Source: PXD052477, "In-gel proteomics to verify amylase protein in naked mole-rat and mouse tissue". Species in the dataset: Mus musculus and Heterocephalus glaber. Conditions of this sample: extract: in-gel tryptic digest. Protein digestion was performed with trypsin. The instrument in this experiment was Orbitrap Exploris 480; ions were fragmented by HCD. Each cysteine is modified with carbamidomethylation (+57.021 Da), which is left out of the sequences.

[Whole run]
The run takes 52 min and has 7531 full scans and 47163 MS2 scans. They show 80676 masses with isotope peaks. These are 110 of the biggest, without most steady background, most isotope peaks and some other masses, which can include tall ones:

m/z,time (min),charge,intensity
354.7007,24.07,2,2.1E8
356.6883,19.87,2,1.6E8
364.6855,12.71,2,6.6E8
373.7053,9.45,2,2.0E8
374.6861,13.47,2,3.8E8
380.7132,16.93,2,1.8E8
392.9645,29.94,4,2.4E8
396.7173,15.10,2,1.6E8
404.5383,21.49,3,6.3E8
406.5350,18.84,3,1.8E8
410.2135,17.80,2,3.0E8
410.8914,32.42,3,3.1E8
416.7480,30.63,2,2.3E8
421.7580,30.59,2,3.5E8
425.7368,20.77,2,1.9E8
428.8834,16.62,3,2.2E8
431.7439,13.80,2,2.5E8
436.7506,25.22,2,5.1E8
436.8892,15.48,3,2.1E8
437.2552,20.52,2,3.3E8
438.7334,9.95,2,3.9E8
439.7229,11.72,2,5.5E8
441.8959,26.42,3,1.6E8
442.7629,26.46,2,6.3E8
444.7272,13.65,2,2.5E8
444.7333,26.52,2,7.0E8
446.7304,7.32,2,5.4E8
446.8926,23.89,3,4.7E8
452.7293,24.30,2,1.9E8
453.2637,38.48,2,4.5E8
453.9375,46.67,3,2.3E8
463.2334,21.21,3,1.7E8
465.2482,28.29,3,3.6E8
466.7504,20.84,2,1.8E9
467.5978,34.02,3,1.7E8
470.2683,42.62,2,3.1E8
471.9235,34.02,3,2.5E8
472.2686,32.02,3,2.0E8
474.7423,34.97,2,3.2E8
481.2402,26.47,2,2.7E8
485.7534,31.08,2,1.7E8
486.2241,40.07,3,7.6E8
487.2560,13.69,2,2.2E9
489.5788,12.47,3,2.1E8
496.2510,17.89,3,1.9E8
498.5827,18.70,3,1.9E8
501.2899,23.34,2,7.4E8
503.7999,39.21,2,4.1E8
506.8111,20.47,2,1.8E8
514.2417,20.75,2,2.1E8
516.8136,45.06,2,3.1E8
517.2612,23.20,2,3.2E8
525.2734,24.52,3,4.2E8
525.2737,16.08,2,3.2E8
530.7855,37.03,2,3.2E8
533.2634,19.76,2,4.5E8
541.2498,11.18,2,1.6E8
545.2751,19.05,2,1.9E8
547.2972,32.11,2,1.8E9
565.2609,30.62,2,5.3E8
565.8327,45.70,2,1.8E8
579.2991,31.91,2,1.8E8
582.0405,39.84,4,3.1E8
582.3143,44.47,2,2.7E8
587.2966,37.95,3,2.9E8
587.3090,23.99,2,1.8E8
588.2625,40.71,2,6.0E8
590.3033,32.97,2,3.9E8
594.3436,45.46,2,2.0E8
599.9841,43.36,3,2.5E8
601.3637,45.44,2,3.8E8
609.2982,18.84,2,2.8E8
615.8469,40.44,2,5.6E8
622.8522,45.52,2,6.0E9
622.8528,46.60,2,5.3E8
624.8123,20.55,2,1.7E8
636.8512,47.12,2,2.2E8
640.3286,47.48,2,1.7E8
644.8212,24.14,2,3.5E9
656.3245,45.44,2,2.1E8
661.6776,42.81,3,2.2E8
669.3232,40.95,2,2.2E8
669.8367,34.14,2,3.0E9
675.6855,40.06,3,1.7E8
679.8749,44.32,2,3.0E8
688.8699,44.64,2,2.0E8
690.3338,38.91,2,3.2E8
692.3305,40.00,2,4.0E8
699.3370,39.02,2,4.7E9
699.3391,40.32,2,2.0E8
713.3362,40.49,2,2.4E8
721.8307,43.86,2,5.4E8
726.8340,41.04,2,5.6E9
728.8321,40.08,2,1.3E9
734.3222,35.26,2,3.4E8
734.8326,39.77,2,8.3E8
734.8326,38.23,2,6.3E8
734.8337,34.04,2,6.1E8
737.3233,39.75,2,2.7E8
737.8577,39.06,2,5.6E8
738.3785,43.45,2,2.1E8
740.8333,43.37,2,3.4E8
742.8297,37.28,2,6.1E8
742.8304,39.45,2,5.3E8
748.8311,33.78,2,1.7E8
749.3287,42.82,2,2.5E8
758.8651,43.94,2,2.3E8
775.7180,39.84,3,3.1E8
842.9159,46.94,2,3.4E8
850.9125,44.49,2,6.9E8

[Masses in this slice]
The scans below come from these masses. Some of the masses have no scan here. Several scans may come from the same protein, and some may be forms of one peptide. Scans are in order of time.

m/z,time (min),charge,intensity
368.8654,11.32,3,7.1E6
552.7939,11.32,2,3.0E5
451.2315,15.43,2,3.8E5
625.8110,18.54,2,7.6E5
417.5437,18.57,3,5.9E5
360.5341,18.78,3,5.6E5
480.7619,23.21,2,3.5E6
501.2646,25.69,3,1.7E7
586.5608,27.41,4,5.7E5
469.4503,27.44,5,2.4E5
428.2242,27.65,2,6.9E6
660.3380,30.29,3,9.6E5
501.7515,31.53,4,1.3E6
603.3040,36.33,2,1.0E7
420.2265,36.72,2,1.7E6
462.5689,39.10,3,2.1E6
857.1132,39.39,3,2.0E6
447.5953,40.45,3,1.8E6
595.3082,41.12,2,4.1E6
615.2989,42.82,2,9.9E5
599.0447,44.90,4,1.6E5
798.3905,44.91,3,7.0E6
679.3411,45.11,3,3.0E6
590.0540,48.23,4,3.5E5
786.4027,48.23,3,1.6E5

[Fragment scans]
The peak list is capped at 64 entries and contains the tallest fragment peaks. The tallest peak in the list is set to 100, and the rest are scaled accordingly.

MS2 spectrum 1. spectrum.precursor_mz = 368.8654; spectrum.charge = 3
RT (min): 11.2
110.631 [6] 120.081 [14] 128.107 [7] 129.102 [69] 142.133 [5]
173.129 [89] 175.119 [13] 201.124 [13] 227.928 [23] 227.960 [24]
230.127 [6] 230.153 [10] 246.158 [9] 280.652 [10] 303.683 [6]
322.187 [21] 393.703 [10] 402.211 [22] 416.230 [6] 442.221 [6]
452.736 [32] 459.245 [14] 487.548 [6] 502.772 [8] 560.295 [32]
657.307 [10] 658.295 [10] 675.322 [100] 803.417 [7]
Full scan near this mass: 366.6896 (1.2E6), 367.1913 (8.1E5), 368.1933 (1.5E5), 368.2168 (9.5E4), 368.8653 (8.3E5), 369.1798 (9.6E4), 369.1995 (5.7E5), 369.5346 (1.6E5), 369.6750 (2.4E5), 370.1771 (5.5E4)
Top hit: TVTKDTHFR, 0.99
Source protein: Cytochrome P450 (LOC101712634, G5C9V9, Heterocephalus glaber)
Peak labels:
imm F: 120.081
a2+: 173.129
y1+: 175.119
b2+: 201.124
y3++: 230.127
y4++: 280.652
y2+: 322.187
y6++: 402.211
y3-NH3+: 442.221
y7++: 452.736
y3+: 459.245
y4+: 560.295
y5-H2O+: 657.307
y5-NH3+: 658.295
y5+: 675.322
y6+: 803.417

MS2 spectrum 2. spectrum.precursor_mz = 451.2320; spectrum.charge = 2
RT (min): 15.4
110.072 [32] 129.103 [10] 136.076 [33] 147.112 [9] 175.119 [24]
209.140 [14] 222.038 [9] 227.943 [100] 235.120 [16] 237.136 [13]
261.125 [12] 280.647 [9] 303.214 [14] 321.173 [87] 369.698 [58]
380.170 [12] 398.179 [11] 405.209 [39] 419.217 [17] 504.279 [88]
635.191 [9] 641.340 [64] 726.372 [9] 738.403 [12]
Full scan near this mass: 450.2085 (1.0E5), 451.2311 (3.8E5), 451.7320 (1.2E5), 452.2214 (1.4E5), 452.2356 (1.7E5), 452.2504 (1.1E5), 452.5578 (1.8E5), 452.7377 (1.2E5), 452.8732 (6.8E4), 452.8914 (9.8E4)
Top hit: YPHVTER, 0.99
Source protein: Cytochrome P450 (LOC101712634, G5C9V9, Heterocephalus glaber)
Peak labels:
imm H: 110.072
imm Y: 136.076
y1+: 175.119
int(HV-CO): 209.140
int(PH): 235.120
int(HV): 237.136
b2+: 261.125
y5++: 321.173
y6++: 369.698
b3-H2O+: 380.170
b3+: 398.179
y3+: 405.209
y4+: 504.279
y5+: 641.340
y6+: 738.403

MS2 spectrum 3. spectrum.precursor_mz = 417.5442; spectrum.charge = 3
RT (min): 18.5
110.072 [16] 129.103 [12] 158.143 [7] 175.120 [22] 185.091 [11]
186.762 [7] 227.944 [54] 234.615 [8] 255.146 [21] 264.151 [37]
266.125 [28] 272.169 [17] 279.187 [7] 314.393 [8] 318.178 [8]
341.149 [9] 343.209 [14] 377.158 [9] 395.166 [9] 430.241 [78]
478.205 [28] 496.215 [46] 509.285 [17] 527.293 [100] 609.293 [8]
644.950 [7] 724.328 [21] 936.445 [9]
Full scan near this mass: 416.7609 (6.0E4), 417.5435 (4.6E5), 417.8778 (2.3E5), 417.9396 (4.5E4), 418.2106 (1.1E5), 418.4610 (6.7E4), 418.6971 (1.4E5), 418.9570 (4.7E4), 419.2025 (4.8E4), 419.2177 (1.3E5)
Top hit: HQETLDPSAPR, 0.99
Source protein: Cytochrome P450 (LOC101712634, G5C9V9, Heterocephalus glaber)
Peak labels:
imm H: 110.072
y1+: 175.120
int(PS): 185.091
y2-NH3+: 255.146
y5++: 264.151
b2+: 266.125
y2+: 272.169
y3+: 343.209
b3-H2O+: 377.158
b3+: 395.166
y4+: 430.241
b4-H2O+: 478.205
b4+: 496.215
y5-H2O+: 509.285
y5+: 527.293
b5+: 609.293
b6+: 724.328

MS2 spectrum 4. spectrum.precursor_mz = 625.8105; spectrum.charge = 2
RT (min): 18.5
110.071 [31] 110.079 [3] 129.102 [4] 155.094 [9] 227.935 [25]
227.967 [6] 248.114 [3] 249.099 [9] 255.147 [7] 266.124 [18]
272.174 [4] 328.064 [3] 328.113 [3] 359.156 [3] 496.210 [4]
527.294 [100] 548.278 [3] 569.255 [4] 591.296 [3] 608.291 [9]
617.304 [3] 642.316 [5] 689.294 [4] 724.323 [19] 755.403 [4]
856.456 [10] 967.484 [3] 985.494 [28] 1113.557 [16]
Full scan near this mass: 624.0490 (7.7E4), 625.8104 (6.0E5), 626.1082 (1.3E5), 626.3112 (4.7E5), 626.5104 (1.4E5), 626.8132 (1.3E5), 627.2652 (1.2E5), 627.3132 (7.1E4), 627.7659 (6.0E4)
Same neutral mass as scan 3, at another charge and at about the same time. The peaks in common include that scan's b2+, b4+, b6+, y2+ and y5+.
Top hit: HQETLDPSAPR, 0.99
Source protein: Cytochrome P450 (LOC101712634, G5C9V9, Heterocephalus glaber)
Peak labels:
imm H: 110.071
b2-H2O+: 248.114
b2-NH3+: 249.099
y2-NH3+: 255.147
b2+: 266.124
y2+: 272.174
int(QET): 359.156
b4+: 496.210
y5+: 527.294
y10-H2O++: 548.278
b5-H2O+: 591.296
parent-NH3++: 617.304
y6+: 642.316
b6+: 724.323
y7+: 755.403
y8+: 856.456
y9-H2O+: 967.484
y9+: 985.494
y10+: 1113.557

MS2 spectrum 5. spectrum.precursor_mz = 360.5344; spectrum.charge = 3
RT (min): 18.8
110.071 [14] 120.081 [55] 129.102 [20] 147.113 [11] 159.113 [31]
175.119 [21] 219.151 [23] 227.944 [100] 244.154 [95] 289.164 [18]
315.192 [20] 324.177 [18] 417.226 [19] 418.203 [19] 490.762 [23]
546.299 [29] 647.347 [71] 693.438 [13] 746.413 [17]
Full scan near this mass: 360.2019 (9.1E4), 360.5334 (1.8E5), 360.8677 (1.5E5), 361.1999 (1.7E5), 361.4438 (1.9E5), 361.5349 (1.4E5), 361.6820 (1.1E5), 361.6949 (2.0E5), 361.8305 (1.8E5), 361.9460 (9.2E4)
Top hit: VFSVTKENR, 0.99
Source protein: Cancer-related nucleoside-triphosphatase (GW7_05885, G5BUQ2, Heterocephalus glaber)
Peak labels:
imm F: 120.081
y1+: 175.119
a2+: 219.151
y2+: 289.164
y5++: 324.177
y7++: 417.226
y3+: 418.203
y8++: 490.762
y4+: 546.299
y5+: 647.347
y6+: 746.413

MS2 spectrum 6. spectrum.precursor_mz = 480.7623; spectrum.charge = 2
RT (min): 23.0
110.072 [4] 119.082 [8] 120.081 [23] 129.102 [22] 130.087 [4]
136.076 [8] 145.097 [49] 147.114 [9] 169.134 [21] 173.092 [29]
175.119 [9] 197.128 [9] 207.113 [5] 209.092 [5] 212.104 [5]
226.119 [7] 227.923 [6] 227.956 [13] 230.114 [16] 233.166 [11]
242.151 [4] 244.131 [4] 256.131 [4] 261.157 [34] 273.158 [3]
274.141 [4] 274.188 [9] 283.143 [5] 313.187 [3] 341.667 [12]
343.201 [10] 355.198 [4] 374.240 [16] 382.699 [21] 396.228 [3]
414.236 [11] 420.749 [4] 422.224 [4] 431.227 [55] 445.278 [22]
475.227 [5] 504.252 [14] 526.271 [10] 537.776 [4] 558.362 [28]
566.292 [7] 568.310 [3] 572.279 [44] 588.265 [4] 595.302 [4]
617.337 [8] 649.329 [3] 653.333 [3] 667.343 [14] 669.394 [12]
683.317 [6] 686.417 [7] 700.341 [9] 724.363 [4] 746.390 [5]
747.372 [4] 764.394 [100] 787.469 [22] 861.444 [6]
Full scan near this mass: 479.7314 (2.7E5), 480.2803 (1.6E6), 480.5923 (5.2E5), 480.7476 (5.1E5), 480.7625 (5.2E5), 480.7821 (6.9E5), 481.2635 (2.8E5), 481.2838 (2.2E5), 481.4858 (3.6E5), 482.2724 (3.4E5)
Top hit: VPPTYEVR, 0.99
Source protein: Cytochrome P450 (LOC101712634, G5C9V9, Heterocephalus glaber)
Peak labels:
imm Y: 136.076
a2+: 169.134
y1+: 175.119
b2+: 197.128
y2+: 274.188
y6++: 382.699
y7-H2O++: 422.224
y7++: 431.227
y4+: 566.292
int(PPTYE): 588.265
y5-H2O+: 649.329
y5+: 667.343
y6-H2O+: 746.390
y6-NH3+: 747.372
y6+: 764.394
y7+: 861.444

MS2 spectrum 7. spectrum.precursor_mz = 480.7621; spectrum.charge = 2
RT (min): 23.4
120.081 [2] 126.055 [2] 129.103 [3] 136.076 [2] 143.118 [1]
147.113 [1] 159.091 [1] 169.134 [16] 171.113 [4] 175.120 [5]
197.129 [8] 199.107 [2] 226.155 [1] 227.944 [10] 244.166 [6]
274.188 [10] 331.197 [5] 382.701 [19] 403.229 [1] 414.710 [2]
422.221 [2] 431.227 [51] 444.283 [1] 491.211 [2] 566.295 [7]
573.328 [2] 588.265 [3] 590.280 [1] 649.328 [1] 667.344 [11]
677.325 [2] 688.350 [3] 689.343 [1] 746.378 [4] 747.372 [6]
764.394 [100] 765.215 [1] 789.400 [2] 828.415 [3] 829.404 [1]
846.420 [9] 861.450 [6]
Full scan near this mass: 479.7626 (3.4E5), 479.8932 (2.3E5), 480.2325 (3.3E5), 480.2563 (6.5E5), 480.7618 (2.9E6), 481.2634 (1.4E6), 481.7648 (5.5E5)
The same precursor as scan 6 and at about the same time. Recurring here: that scan's y1+, y2+, y4+, y5+, y6+, y6++, y7+ and y7++.
Top hit: VPPTYEVR, 0.99
Source protein: Cytochrome P450 (LOC101712634, G5C9V9, Heterocephalus glaber)
Peak labels:
imm Y: 136.076
a2+: 169.134
int(PT-CO): 171.113
y1+: 175.120
b2+: 197.129
int(PT): 199.107
y2+: 274.188
y6++: 382.701
y3+: 403.229
y7-H2O++: 422.221
y7++: 431.227
int(PTYE): 491.211
y4+: 566.295
int(PPTYE): 588.265
int(PTYEV): 590.280
y5-H2O+: 649.328
y5+: 667.344
y6-H2O+: 746.378
y6-NH3+: 747.372
y6+: 764.394
y7+: 861.450

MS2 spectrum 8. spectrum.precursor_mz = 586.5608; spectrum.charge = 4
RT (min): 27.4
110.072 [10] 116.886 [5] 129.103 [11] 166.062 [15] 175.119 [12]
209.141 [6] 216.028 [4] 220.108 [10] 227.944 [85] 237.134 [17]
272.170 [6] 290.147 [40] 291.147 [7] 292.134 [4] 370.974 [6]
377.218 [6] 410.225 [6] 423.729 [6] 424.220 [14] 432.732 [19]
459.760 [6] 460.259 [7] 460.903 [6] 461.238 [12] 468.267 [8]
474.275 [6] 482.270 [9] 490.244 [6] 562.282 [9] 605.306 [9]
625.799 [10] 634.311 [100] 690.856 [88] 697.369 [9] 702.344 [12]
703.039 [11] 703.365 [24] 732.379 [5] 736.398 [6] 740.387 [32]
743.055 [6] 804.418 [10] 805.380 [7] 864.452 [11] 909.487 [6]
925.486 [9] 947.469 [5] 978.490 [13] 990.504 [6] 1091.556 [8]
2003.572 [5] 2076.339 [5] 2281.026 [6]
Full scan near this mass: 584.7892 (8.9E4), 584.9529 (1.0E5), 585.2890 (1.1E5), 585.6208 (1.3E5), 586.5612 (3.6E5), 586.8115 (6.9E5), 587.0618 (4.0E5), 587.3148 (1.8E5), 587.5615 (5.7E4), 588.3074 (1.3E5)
Top hit: VHKEIEQVIGSHRQPSLDDR, 0.99
Source protein: Cytochrome P450 (LOC101712634, G5C9V9, Heterocephalus glaber)
Peak labels:
imm H: 110.072
y1+: 175.119
a2+: 209.141
b2+: 237.134
y2+: 290.147
b7-H2O++: 423.729
b7-NH3++: 424.220
b7++: 432.732
y12+++: 460.903
b8++: 482.270
y9++: 562.282
y11-NH3++: 625.799
y11++: 634.311
y12++: 690.856
y6+: 702.344
y18+++: 703.039
b6+: 736.398
y13++: 740.387
y14++: 804.418
b7+: 864.452
y16++: 925.486

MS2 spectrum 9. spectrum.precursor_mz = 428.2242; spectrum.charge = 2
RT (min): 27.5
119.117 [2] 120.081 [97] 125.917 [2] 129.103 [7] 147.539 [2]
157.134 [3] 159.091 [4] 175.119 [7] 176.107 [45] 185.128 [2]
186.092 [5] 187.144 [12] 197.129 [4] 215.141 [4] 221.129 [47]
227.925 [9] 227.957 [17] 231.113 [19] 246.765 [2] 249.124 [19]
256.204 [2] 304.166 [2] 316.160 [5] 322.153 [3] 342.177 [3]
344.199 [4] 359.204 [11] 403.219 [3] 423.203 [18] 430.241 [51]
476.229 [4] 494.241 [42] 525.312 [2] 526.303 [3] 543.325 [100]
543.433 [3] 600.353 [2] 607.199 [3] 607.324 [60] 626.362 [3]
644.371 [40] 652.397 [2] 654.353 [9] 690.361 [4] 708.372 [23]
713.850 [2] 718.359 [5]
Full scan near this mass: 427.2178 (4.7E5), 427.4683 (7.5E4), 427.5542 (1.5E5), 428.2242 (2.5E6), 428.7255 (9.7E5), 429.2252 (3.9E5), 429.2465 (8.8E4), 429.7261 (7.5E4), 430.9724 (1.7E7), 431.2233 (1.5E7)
Top hit: FTLATM[Oxidation]R, 0.99
Source protein: Cytochrome P450 (LOC101712634, G5C9V9, Heterocephalus glaber)
Peak labels:
imm F: 120.081
int(LA-CO): 157.134
y1+: 175.119
int(LA): 185.128
int(TL-CO): 187.144
int(TL-H2O): 197.129
int(TL): 215.141
a2+: 221.129
b2-H2O+: 231.113
b2+: 249.124
y5++: 304.166
y2+: 322.153
b3-H2O+: 344.199
y3-CH4SO+: 359.204
y3+: 423.203
y4-CH4SO+: 430.241
y4-H2O+: 476.229
y4+: 494.241
y5-CH4SO+: 543.325
y5+: 607.324
y6-CH4SO+: 644.371
y6-H2O+: 690.361
y6+: 708.372

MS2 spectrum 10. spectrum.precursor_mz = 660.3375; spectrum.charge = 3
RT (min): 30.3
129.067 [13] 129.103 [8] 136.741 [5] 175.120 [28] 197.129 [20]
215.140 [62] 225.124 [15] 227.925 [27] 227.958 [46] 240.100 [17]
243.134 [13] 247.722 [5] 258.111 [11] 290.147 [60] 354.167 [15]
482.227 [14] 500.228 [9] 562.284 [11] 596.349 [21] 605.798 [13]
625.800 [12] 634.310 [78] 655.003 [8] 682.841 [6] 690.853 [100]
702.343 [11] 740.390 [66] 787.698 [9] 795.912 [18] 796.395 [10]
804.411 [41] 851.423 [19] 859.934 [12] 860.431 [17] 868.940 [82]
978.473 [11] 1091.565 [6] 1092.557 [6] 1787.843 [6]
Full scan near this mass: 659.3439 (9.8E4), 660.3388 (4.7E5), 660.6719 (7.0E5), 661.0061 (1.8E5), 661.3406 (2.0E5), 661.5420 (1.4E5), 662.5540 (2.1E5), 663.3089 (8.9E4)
Compared with scan 8, this peptide measures about 364.22 Da lighter. Shared peaks include that scan's y1+, y2+, y6+, y9++, y11++, y12++, y13++ and y14++. Moved by the same mass: scan 8's b7+ to 500.228 (b4+ here).
Top hit: EIEQVIGSHRQPSLDDR, 0.99
Source protein: Cytochrome P450 (LOC101712634, G5C9V9, Heterocephalus glaber)
Peak labels:
y1+: 175.120
a2+: 215.140
b2-H2O+: 225.124
int(EQ-H2O): 240.100
b2+: 243.134
int(EQ): 258.111
y2+: 290.147
b3-H2O+: 354.167
b4-H2O+: 482.227
b4+: 500.228
y9++: 562.284
y10++: 605.798
y11-NH3++: 625.800
y11++: 634.310
y12++: 690.853
y6+: 702.343
y13++: 740.390
y14-NH3++: 795.912
y14++: 804.411
y15-H2O++: 859.934
y15-NH3++: 860.431
y15++: 868.940
b16-NH3+: 1787.843

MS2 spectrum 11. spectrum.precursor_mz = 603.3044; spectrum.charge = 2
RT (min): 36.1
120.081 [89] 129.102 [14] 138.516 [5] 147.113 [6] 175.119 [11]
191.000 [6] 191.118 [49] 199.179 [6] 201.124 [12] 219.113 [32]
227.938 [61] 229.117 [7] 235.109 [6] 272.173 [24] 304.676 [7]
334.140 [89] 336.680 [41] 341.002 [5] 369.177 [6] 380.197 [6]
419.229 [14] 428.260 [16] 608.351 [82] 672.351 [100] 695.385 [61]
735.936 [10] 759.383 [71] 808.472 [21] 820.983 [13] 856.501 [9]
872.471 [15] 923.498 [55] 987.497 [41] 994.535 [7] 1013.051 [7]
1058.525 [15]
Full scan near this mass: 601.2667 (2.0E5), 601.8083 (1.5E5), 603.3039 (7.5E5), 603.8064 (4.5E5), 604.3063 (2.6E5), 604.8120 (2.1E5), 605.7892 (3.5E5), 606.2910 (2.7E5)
Top hit: FADLSPM[Oxidation]GVPR, 0.99
Source protein: Cytochrome P450 (LOC101712634, G5C9V9, Heterocephalus glaber)
Peak labels:
imm F: 120.081
y1+: 175.119
a2+: 191.118
int(LS): 201.124
b2+: 219.113
int(DL): 229.117
y2+: 272.173
b3+: 334.140
y6++: 336.680
y7++: 380.197
y4+: 428.260
y6-CH4SO+: 608.351
y6+: 672.351
y7-CH4SO+: 695.385
y7+: 759.383
y8-CH4SO+: 808.472
y8+: 872.471
y9-CH4SO+: 923.498
y9+: 987.497
y10-CH4SO+: 994.535
y10+: 1058.525

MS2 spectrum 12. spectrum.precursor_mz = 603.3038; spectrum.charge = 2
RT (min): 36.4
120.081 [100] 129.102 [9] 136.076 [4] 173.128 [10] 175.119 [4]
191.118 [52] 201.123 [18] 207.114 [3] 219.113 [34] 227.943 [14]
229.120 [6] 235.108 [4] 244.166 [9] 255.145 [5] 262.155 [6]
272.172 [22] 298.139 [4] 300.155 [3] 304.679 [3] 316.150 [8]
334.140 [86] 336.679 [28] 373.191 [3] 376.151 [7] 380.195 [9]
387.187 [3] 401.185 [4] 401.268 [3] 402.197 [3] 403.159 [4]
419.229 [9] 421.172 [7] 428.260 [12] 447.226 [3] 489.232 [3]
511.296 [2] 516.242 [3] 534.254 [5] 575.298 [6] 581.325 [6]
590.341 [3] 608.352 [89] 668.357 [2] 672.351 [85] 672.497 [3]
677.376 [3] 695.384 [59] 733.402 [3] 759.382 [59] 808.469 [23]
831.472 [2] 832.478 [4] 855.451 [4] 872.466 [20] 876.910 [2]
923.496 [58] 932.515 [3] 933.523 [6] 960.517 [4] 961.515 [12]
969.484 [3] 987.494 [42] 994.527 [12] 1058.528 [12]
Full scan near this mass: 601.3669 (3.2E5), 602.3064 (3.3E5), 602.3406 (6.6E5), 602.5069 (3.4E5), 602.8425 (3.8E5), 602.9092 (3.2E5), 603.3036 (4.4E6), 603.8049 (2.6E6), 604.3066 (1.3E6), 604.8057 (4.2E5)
Same precursor as scan 11 and at about the same time. Shared peaks include scan 11's y4+, y6+, y6++, y7+, y7++, y8+, y9+ and y10+.
Top hit: FADLSPM[Oxidation]GVPR, 0.99
Source protein: Cytochrome P450 (LOC101712634, G5C9V9, Heterocephalus glaber)
Peak labels:
imm F: 120.081
int(LS-CO): 173.128
y1+: 175.119
a2+: 191.118
int(LS): 201.123
b2+: 219.113
int(DL): 229.120
y2-NH3+: 255.145
y2+: 272.172
int(DLS-H2O): 298.139
int(ADL): 300.155
y6-CH4SO++: 304.679
int(DLS): 316.150
b3+: 334.140
y6++: 336.679
y7++: 380.195
int(ADLS): 387.187
int(PM[Oxidation]GV): 401.185
a4+: 419.229
y4+: 428.260
b4+: 447.226
y5-CH4SO+: 511.296
b5-H2O+: 516.242
b5+: 534.254
y5+: 575.298
y6-CH4SO+: 608.352
y6+: 672.351
y7-CH4SO+: 695.384
y7+: 759.382
y8-CH4SO+: 808.469
y8+: 872.466
y9-CH4SO+: 923.496
y9-H2O+: 969.484
y9+: 987.494
y10-CH4SO+: 994.527
y10+: 1058.528

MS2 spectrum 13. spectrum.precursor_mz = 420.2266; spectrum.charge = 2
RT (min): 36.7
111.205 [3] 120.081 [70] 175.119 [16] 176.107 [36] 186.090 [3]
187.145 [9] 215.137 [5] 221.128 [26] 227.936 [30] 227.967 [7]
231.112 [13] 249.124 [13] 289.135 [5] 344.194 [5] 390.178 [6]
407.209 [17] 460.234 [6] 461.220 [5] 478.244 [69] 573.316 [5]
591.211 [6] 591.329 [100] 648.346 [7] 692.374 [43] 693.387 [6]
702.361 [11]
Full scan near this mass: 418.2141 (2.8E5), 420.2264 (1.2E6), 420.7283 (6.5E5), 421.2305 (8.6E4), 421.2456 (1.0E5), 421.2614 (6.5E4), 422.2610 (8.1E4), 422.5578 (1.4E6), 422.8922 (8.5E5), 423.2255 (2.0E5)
Compared with scan 9, this peptide measures about 16.00 Da lighter. Shared peaks include that scan's b2+ and y1+. Moved by the same mass: scan 9's y3+ to 407.209, y4+ to 478.244, y5+ to 591.329, y6+ to 692.374.
Top hit: FTLATMR, 0.99
Source protein: Cytochrome P450 (LOC101712634, G5C9V9, Heterocephalus glaber)
Peak labels:
imm F: 120.081
y1+: 175.119
int(TL-CO): 187.145
int(TL): 215.137
a2+: 221.128
b2-H2O+: 231.112
b2+: 249.124
y2-NH3+: 289.135
b3-H2O+: 344.194
y3-NH3+: 390.178
y3+: 407.209
y4-H2O+: 460.234
y4-NH3+: 461.220
y4+: 478.244
y5-H2O+: 573.316
y5+: 591.329
y6+: 692.374

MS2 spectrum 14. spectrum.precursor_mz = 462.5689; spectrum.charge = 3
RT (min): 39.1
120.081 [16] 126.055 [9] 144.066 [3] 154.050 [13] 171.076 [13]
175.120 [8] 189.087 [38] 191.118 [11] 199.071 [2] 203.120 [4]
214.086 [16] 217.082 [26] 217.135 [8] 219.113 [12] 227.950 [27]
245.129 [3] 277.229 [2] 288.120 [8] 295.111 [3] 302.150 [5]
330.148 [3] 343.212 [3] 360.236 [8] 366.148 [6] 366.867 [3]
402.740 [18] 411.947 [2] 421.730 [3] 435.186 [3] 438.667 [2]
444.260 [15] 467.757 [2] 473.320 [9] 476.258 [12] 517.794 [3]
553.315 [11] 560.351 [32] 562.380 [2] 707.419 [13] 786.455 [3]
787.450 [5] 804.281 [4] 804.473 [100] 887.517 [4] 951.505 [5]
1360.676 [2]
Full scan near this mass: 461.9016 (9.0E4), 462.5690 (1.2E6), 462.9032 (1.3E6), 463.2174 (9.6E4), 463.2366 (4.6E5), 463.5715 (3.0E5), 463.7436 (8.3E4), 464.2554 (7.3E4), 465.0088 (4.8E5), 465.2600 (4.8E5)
Top hit: SEAFM[Oxidation]PFSIGKR, 0.99
Source protein: Cytochrome P450 (LOC101712634, G5C9V9, Heterocephalus glaber)
Peak labels:
imm F: 120.081
y1+: 175.120
a2+: 189.087
int(AF-CO): 191.118
b2-H2O+: 199.071
b2+: 217.082
int(PF-CO): 217.135
int(AF): 219.113
int(PF): 245.129
b3+: 288.120
int(FM[Oxidation]): 295.111
y3-NH3+: 343.212
y3+: 360.236
int(AFM[Oxidation]): 366.148
y9+++: 366.867
y7++: 402.740
b4+: 435.186
y8-CH4SO++: 444.260
y4+: 473.320
y8++: 476.258
y5+: 560.351
y6+: 707.419
y7-NH3+: 787.450
y7+: 804.473
y8-CH4SO+: 887.517
y8+: 951.505

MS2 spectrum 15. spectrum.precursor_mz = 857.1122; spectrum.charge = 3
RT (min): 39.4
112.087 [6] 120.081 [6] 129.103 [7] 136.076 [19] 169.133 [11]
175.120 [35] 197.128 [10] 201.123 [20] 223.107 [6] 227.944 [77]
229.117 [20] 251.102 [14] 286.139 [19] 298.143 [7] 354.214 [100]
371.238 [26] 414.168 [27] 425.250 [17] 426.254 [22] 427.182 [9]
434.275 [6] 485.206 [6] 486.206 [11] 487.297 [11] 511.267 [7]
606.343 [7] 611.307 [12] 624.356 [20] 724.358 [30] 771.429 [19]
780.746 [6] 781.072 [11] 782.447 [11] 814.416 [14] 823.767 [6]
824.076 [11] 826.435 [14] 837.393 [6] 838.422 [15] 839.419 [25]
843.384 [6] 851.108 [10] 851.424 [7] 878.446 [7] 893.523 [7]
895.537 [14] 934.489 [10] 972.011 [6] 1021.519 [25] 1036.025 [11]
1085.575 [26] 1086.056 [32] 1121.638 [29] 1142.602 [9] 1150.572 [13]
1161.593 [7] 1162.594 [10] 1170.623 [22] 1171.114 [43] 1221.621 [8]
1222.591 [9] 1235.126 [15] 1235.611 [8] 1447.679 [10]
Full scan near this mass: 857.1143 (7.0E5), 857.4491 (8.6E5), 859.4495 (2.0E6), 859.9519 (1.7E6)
Top hit: unidentified

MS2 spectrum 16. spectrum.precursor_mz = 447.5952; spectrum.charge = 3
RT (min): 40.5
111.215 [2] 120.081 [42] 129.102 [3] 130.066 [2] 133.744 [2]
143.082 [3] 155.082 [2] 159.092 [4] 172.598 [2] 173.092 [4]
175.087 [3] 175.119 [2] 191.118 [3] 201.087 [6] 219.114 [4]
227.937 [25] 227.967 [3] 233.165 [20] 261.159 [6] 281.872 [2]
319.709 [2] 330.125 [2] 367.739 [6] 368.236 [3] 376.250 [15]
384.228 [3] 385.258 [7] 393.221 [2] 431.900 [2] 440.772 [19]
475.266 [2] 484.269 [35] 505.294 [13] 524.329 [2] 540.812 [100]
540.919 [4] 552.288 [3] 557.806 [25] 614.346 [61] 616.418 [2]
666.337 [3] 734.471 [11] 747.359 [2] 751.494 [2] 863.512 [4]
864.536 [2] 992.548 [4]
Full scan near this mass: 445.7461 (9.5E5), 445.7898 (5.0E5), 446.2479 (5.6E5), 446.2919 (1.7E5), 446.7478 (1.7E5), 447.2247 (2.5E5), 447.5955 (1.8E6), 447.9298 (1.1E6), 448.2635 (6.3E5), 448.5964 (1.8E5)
Top hit: LFAEEPIRPRL, 0.99
Source protein: Nicotinate-nucleotide pyrophosphorylase [carboxylating] (GW7_11898, G5BYM3, Heterocephalus glaber)
Peak labels:
imm F: 120.081
int(AE-CO): 173.092
int(FA-CO): 191.118
int(AE): 201.087
int(FA): 219.114
a2+: 233.165
b2+: 261.159
y6-NH3++: 367.739
y6++: 376.250
y3+: 385.258
y7++: 440.772
y8++: 505.294
y4-NH3+: 524.329
y9++: 540.812
y10++: 614.346
y6-NH3+: 734.471
y6+: 751.494
y7-NH3+: 863.512
y8-NH3+: 992.548

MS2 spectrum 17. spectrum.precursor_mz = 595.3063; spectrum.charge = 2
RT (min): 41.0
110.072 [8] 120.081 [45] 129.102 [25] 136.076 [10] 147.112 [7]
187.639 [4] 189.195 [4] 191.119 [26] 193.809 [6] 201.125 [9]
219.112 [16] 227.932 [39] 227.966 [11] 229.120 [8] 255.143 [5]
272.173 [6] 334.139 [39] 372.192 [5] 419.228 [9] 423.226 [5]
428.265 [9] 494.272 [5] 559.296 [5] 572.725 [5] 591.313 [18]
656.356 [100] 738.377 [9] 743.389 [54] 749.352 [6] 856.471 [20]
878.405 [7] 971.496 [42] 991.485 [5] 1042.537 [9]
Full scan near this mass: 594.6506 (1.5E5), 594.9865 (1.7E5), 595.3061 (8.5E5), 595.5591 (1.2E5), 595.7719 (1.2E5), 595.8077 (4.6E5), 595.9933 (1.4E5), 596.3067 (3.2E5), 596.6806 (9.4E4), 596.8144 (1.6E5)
Compared with scan 12, this peptide measures about 16.00 Da lighter. Shared peaks include that scan's b2+, b3+, y2+ and y4+. Shifted by that mass, divided by the ion's charge: scan 12's y5+ to 559.296, y6+ to 656.356, y7+ to 743.389, y7++ to 372.192, y8+ to 856.471.
Top hit: FADLSPMGVPR, 0.99
Source protein: Cytochrome P450 (LOC101712634, G5C9V9, Heterocephalus glaber)
Peak labels:
imm F: 120.081
a2+: 191.119
int(LS): 201.125
b2+: 219.112
int(DL): 229.120
y2-NH3+: 255.143
y2+: 272.173
b3+: 334.139
y7++: 372.192
y4+: 428.265
y5+: 559.296
y6+: 656.356
y7+: 743.389
y8+: 856.471
y9+: 971.496
y10+: 1042.537

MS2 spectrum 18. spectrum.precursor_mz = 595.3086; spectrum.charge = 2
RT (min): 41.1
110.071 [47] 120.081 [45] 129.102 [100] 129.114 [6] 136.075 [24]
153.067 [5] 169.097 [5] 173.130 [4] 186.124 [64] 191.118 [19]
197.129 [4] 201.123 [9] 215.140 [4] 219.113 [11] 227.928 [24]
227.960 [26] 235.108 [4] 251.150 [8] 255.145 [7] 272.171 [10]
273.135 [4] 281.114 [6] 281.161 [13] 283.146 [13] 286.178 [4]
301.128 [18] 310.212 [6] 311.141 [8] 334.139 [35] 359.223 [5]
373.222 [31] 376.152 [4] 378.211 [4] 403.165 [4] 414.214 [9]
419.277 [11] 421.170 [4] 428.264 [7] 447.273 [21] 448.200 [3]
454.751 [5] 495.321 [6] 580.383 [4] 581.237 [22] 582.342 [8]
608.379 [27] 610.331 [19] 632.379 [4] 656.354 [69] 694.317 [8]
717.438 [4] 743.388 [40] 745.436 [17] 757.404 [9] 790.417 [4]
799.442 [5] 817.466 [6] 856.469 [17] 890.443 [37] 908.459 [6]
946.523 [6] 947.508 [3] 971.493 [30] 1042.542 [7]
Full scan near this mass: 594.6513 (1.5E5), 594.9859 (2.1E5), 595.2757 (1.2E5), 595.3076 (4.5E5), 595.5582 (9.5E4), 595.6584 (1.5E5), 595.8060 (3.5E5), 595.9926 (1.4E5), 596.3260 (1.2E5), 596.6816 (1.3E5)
Same precursor as scan 17 and at about the same time. Shared peaks include that scan's b3+, y2+, y4+, y6+, y7+, y8+, y9+ and y10+.
Top hit: FADLSPMGVPR, 0.99
Source protein: Cytochrome P450 (LOC101712634, G5C9V9, Heterocephalus glaber)
Peak labels:
imm F: 120.081
imm R: 129.114
a2+: 191.118
b2+: 219.113
y2-NH3+: 255.145
y2+: 272.171
b3+: 334.139
y4+: 428.264
y6+: 656.354
y7+: 743.388
y8+: 856.469
y9+: 971.493
y10+: 1042.542

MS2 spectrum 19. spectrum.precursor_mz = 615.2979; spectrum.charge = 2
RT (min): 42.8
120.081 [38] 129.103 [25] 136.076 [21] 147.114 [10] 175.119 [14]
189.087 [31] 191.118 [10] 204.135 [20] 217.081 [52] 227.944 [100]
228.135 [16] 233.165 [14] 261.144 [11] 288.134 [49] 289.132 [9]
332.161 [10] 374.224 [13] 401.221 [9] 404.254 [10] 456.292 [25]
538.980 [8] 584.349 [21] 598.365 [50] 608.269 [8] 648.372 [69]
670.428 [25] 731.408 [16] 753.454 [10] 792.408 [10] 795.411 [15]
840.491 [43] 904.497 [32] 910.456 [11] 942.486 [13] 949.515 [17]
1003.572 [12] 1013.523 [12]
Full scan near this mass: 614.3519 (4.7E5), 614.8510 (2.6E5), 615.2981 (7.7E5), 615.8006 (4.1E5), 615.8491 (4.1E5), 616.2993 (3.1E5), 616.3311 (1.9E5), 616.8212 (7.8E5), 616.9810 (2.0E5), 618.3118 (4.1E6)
Relative to scan 14, the neutral mass is about 156.10 Da lighter. Recurring here: scan 14's b2+. Moved by the same mass: that scan's y3+ to 204.135 (y2+ here), y5+ to 404.254 (y4+ here), y7+ to 648.372 (y6+ here), y8+ to 795.411 (y7+ here).
Top hit: SEAFM[Oxidation]PFSIGK, 0.99
Source protein: Cytochrome P450 (LOC101712634, G5C9V9, Heterocephalus glaber)
Peak labels:
imm F: 120.081
y1-H2O+: 129.103
y1+: 147.114
a2+: 189.087
y2+: 204.135
b2+: 217.081
int(PFS): 332.161
y4+: 404.254
y6+: 648.372
y7-CH4SO+: 731.408
y7+: 795.411
y8+: 942.486
y9-CH4SO+: 949.515
y9+: 1013.523

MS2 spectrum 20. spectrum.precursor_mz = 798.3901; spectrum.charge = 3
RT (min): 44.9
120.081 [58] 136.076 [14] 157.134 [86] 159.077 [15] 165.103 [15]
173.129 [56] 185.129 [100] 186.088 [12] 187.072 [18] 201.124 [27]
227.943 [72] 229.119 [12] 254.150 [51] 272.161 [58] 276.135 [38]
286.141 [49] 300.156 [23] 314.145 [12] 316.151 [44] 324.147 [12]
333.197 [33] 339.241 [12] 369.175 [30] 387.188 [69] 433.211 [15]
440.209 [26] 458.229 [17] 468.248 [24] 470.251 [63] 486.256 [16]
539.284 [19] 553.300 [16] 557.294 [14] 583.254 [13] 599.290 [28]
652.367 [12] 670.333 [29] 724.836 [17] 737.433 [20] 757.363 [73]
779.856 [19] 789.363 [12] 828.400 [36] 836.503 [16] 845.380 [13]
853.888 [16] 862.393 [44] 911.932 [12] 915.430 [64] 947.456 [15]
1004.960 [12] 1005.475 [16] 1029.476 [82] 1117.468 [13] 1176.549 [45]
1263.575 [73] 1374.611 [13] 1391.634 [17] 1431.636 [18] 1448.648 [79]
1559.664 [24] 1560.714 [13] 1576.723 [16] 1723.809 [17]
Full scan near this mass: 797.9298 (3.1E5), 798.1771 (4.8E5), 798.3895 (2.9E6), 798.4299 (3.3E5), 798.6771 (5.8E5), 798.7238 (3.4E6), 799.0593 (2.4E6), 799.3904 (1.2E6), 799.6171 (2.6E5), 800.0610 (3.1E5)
Top hit: IASIDAVFQGQSFNSASAEHWK, 0.99
Source protein: Cytochrome P450 (LOC101712634, G5C9V9, Heterocephalus glaber)
Peak labels:
imm F: 120.081
a2+: 157.134
int(AS): 159.077
int(SI-CO): 173.129
b2+: 185.129
int(QG): 186.088
int(DA): 187.072
int(SI): 201.124
int(ID): 229.119
b3-H2O+: 254.150
b3+: 272.161
int(FQ): 276.135
int(DAV): 286.141
y4++: 300.156
int(QGQ): 314.145
int(SID): 316.151
int(HW): 324.147
y2+: 333.197
int(ASID): 387.188
int(DAVF): 433.211
y8++: 458.229
y3+: 470.251
b6-H2O+: 553.300
y4+: 599.290
b7-H2O+: 652.367
y5+: 670.333
y13++: 724.836
y6+: 757.363
y14-H2O++: 779.856
y7+: 828.400
y15-NH3++: 853.888
y15++: 862.393
y16++: 911.932
y8+: 915.430
y17++: 947.456
y18++: 1004.960
y9+: 1029.476
y10+: 1176.549
y11+: 1263.575
y12-NH3+: 1374.611
y12+: 1391.634
y13-NH3+: 1431.636
y13+: 1448.648
y14-NH3+: 1559.664
y14+: 1576.723
b17+: 1723.809

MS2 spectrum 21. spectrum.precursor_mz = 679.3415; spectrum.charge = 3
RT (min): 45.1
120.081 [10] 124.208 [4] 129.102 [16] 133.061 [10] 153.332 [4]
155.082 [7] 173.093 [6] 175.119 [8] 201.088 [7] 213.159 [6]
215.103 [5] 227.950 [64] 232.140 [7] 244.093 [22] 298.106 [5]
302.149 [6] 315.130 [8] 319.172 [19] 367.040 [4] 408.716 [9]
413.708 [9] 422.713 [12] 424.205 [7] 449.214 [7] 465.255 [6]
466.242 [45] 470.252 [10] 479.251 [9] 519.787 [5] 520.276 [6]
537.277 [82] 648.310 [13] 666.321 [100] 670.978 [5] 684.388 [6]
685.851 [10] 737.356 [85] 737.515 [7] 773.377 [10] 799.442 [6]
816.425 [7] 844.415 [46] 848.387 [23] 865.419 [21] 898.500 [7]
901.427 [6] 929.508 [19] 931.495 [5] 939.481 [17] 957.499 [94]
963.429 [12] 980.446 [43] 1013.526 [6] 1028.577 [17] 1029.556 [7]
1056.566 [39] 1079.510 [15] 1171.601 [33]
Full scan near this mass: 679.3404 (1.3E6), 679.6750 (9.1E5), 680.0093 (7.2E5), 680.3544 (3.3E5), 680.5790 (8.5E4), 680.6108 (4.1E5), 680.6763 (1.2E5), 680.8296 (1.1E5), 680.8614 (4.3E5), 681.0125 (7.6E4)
Top hit: GTDTIREALVDQAEAFSGR, 0.99
Source protein: Cytochrome P450 (LOC101712634, G5C9V9, Heterocephalus glaber)
Peak labels:
imm F: 120.081
int(EA-CO): 173.093
y1+: 175.119
int(EA): 201.088
int(LV): 213.159
int(VD): 215.103
y2+: 232.140
int(DQ): 244.093
y3-NH3+: 302.149
int(DQA): 315.130
y3+: 319.172
b8-H2O++: 413.708
b8++: 422.713
y8-H2O++: 424.205
y4-NH3+: 449.214
y4+: 466.242
b9-H2O++: 470.252
b9++: 479.251
b10-H2O++: 519.787
b10-NH3++: 520.276
y5+: 537.277
y6-H2O+: 648.310
y6+: 666.321
b13++: 685.851
y7+: 737.356
b7+: 773.377
a8+: 816.425
b8+: 844.415
y8-NH3+: 848.387
y8+: 865.419
a9+: 929.508
y17++: 939.481
b9+: 957.499
y9+: 980.446
a10+: 1028.577
b10+: 1056.566
y10+: 1079.510
b11+: 1171.601

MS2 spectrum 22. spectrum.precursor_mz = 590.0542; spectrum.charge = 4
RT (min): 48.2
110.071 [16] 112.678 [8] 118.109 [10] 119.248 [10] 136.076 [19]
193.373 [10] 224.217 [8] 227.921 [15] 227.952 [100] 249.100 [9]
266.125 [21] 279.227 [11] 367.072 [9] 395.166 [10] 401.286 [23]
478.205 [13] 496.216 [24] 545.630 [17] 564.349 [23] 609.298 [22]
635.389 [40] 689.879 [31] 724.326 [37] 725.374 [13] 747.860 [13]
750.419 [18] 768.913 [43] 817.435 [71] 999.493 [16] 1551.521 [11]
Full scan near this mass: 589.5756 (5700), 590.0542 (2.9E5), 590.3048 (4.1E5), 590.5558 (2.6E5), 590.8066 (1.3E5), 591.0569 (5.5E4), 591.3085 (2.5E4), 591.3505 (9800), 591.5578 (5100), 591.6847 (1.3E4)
Compared with scan 3, the neutral mass is about 1106.58 Da heavier. Recurring here: scan 3's b2+, b3+, b4+, b5+ and b6+. Moved by the same mass, divided by the ion's charge: scan 3's y5++ to 817.435 (y14++ here).
Top hit: HQETLDPSAPRDFIDAYLLR, 0.99
Source protein: Cytochrome P450 (LOC101712634, G5C9V9, Heterocephalus glaber)
Peak labels:
imm H: 110.071
imm Y: 136.076
b2-NH3+: 249.100
b2+: 266.125
b3+: 395.166
y3+: 401.286
b4-H2O+: 478.205
b4+: 496.216
y4+: 564.349
b5+: 609.298
y5+: 635.389
y11++: 689.879
b6+: 724.326
b13++: 747.860
y6+: 750.419
y13++: 768.913
y14++: 817.435

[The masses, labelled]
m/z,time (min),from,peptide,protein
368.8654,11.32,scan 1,TVTKDTHFR,Cytochrome P450 (G5C9V9)
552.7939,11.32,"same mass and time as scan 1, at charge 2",TVTKDTHFR,Cytochrome P450 (G5C9V9)
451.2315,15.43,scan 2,YPHVTER,Cytochrome P450 (G5C9V9)
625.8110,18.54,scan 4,HQETLDPSAPR,Cytochrome P450 (G5C9V9)
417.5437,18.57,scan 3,HQETLDPSAPR,Cytochrome P450 (G5C9V9)
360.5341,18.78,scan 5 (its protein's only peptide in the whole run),VFSVTKENR,Cancer-related nucleoside-triphosphatase (G5BUQ2) (rests on one peptide)
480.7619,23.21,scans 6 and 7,VPPTYEVR,Cytochrome P450 (G5C9V9)
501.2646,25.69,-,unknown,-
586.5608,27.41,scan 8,VHKEIEQVIGSHRQPSLDDR,Cytochrome P450 (G5C9V9)
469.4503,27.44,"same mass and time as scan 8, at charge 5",VHKEIEQVIGSHRQPSLDDR,Cytochrome P450 (G5C9V9)
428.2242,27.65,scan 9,FTLATM[Oxidation]R,Cytochrome P450 (G5C9V9)
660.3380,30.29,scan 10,EIEQVIGSHRQPSLDDR,Cytochrome P450 (G5C9V9)
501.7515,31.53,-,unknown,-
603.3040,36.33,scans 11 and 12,FADLSPM[Oxidation]GVPR,Cytochrome P450 (G5C9V9)
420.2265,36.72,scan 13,FTLATMR,Cytochrome P450 (G5C9V9)
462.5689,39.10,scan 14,SEAFM[Oxidation]PFSIGKR,Cytochrome P450 (G5C9V9)
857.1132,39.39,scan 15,unknown,-
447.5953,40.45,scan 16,LFAEEPIRPRL,Nicotinate-nucleotide pyrophosphorylase [carboxylating] (G5BYM3)
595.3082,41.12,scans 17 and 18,FADLSPMGVPR,Cytochrome P450 (G5C9V9)
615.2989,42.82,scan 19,SEAFM[Oxidation]PFSIGK,Cytochrome P450 (G5C9V9)
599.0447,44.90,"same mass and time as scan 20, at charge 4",IASIDAVFQGQSFNSASAEHWK,Cytochrome P450 (G5C9V9)
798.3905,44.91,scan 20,IASIDAVFQGQSFNSASAEHWK,Cytochrome P450 (G5C9V9)
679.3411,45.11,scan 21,GTDTIREALVDQAEAFSGR,Cytochrome P450 (G5C9V9)
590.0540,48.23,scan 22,HQETLDPSAPRDFIDAYLLR,Cytochrome P450 (G5C9V9)
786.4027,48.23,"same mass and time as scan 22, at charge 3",HQETLDPSAPRDFIDAYLLR,Cytochrome P450 (G5C9V9)

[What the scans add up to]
- Scans 1, 2, 3, 4, 6, 7, 8, 9, 10, 11, 12, 13, 14, 17, 18, 19, 20, 21 and 22: 13 peptides of Cytochrome P450 (LOC101712634, G5C9V9, Heterocephalus glaber). These scans cover residues 80-98, 101-122, 127-133, 252-271, 317-343, 359-378, 423-434 and 480-487 of its 494 residues.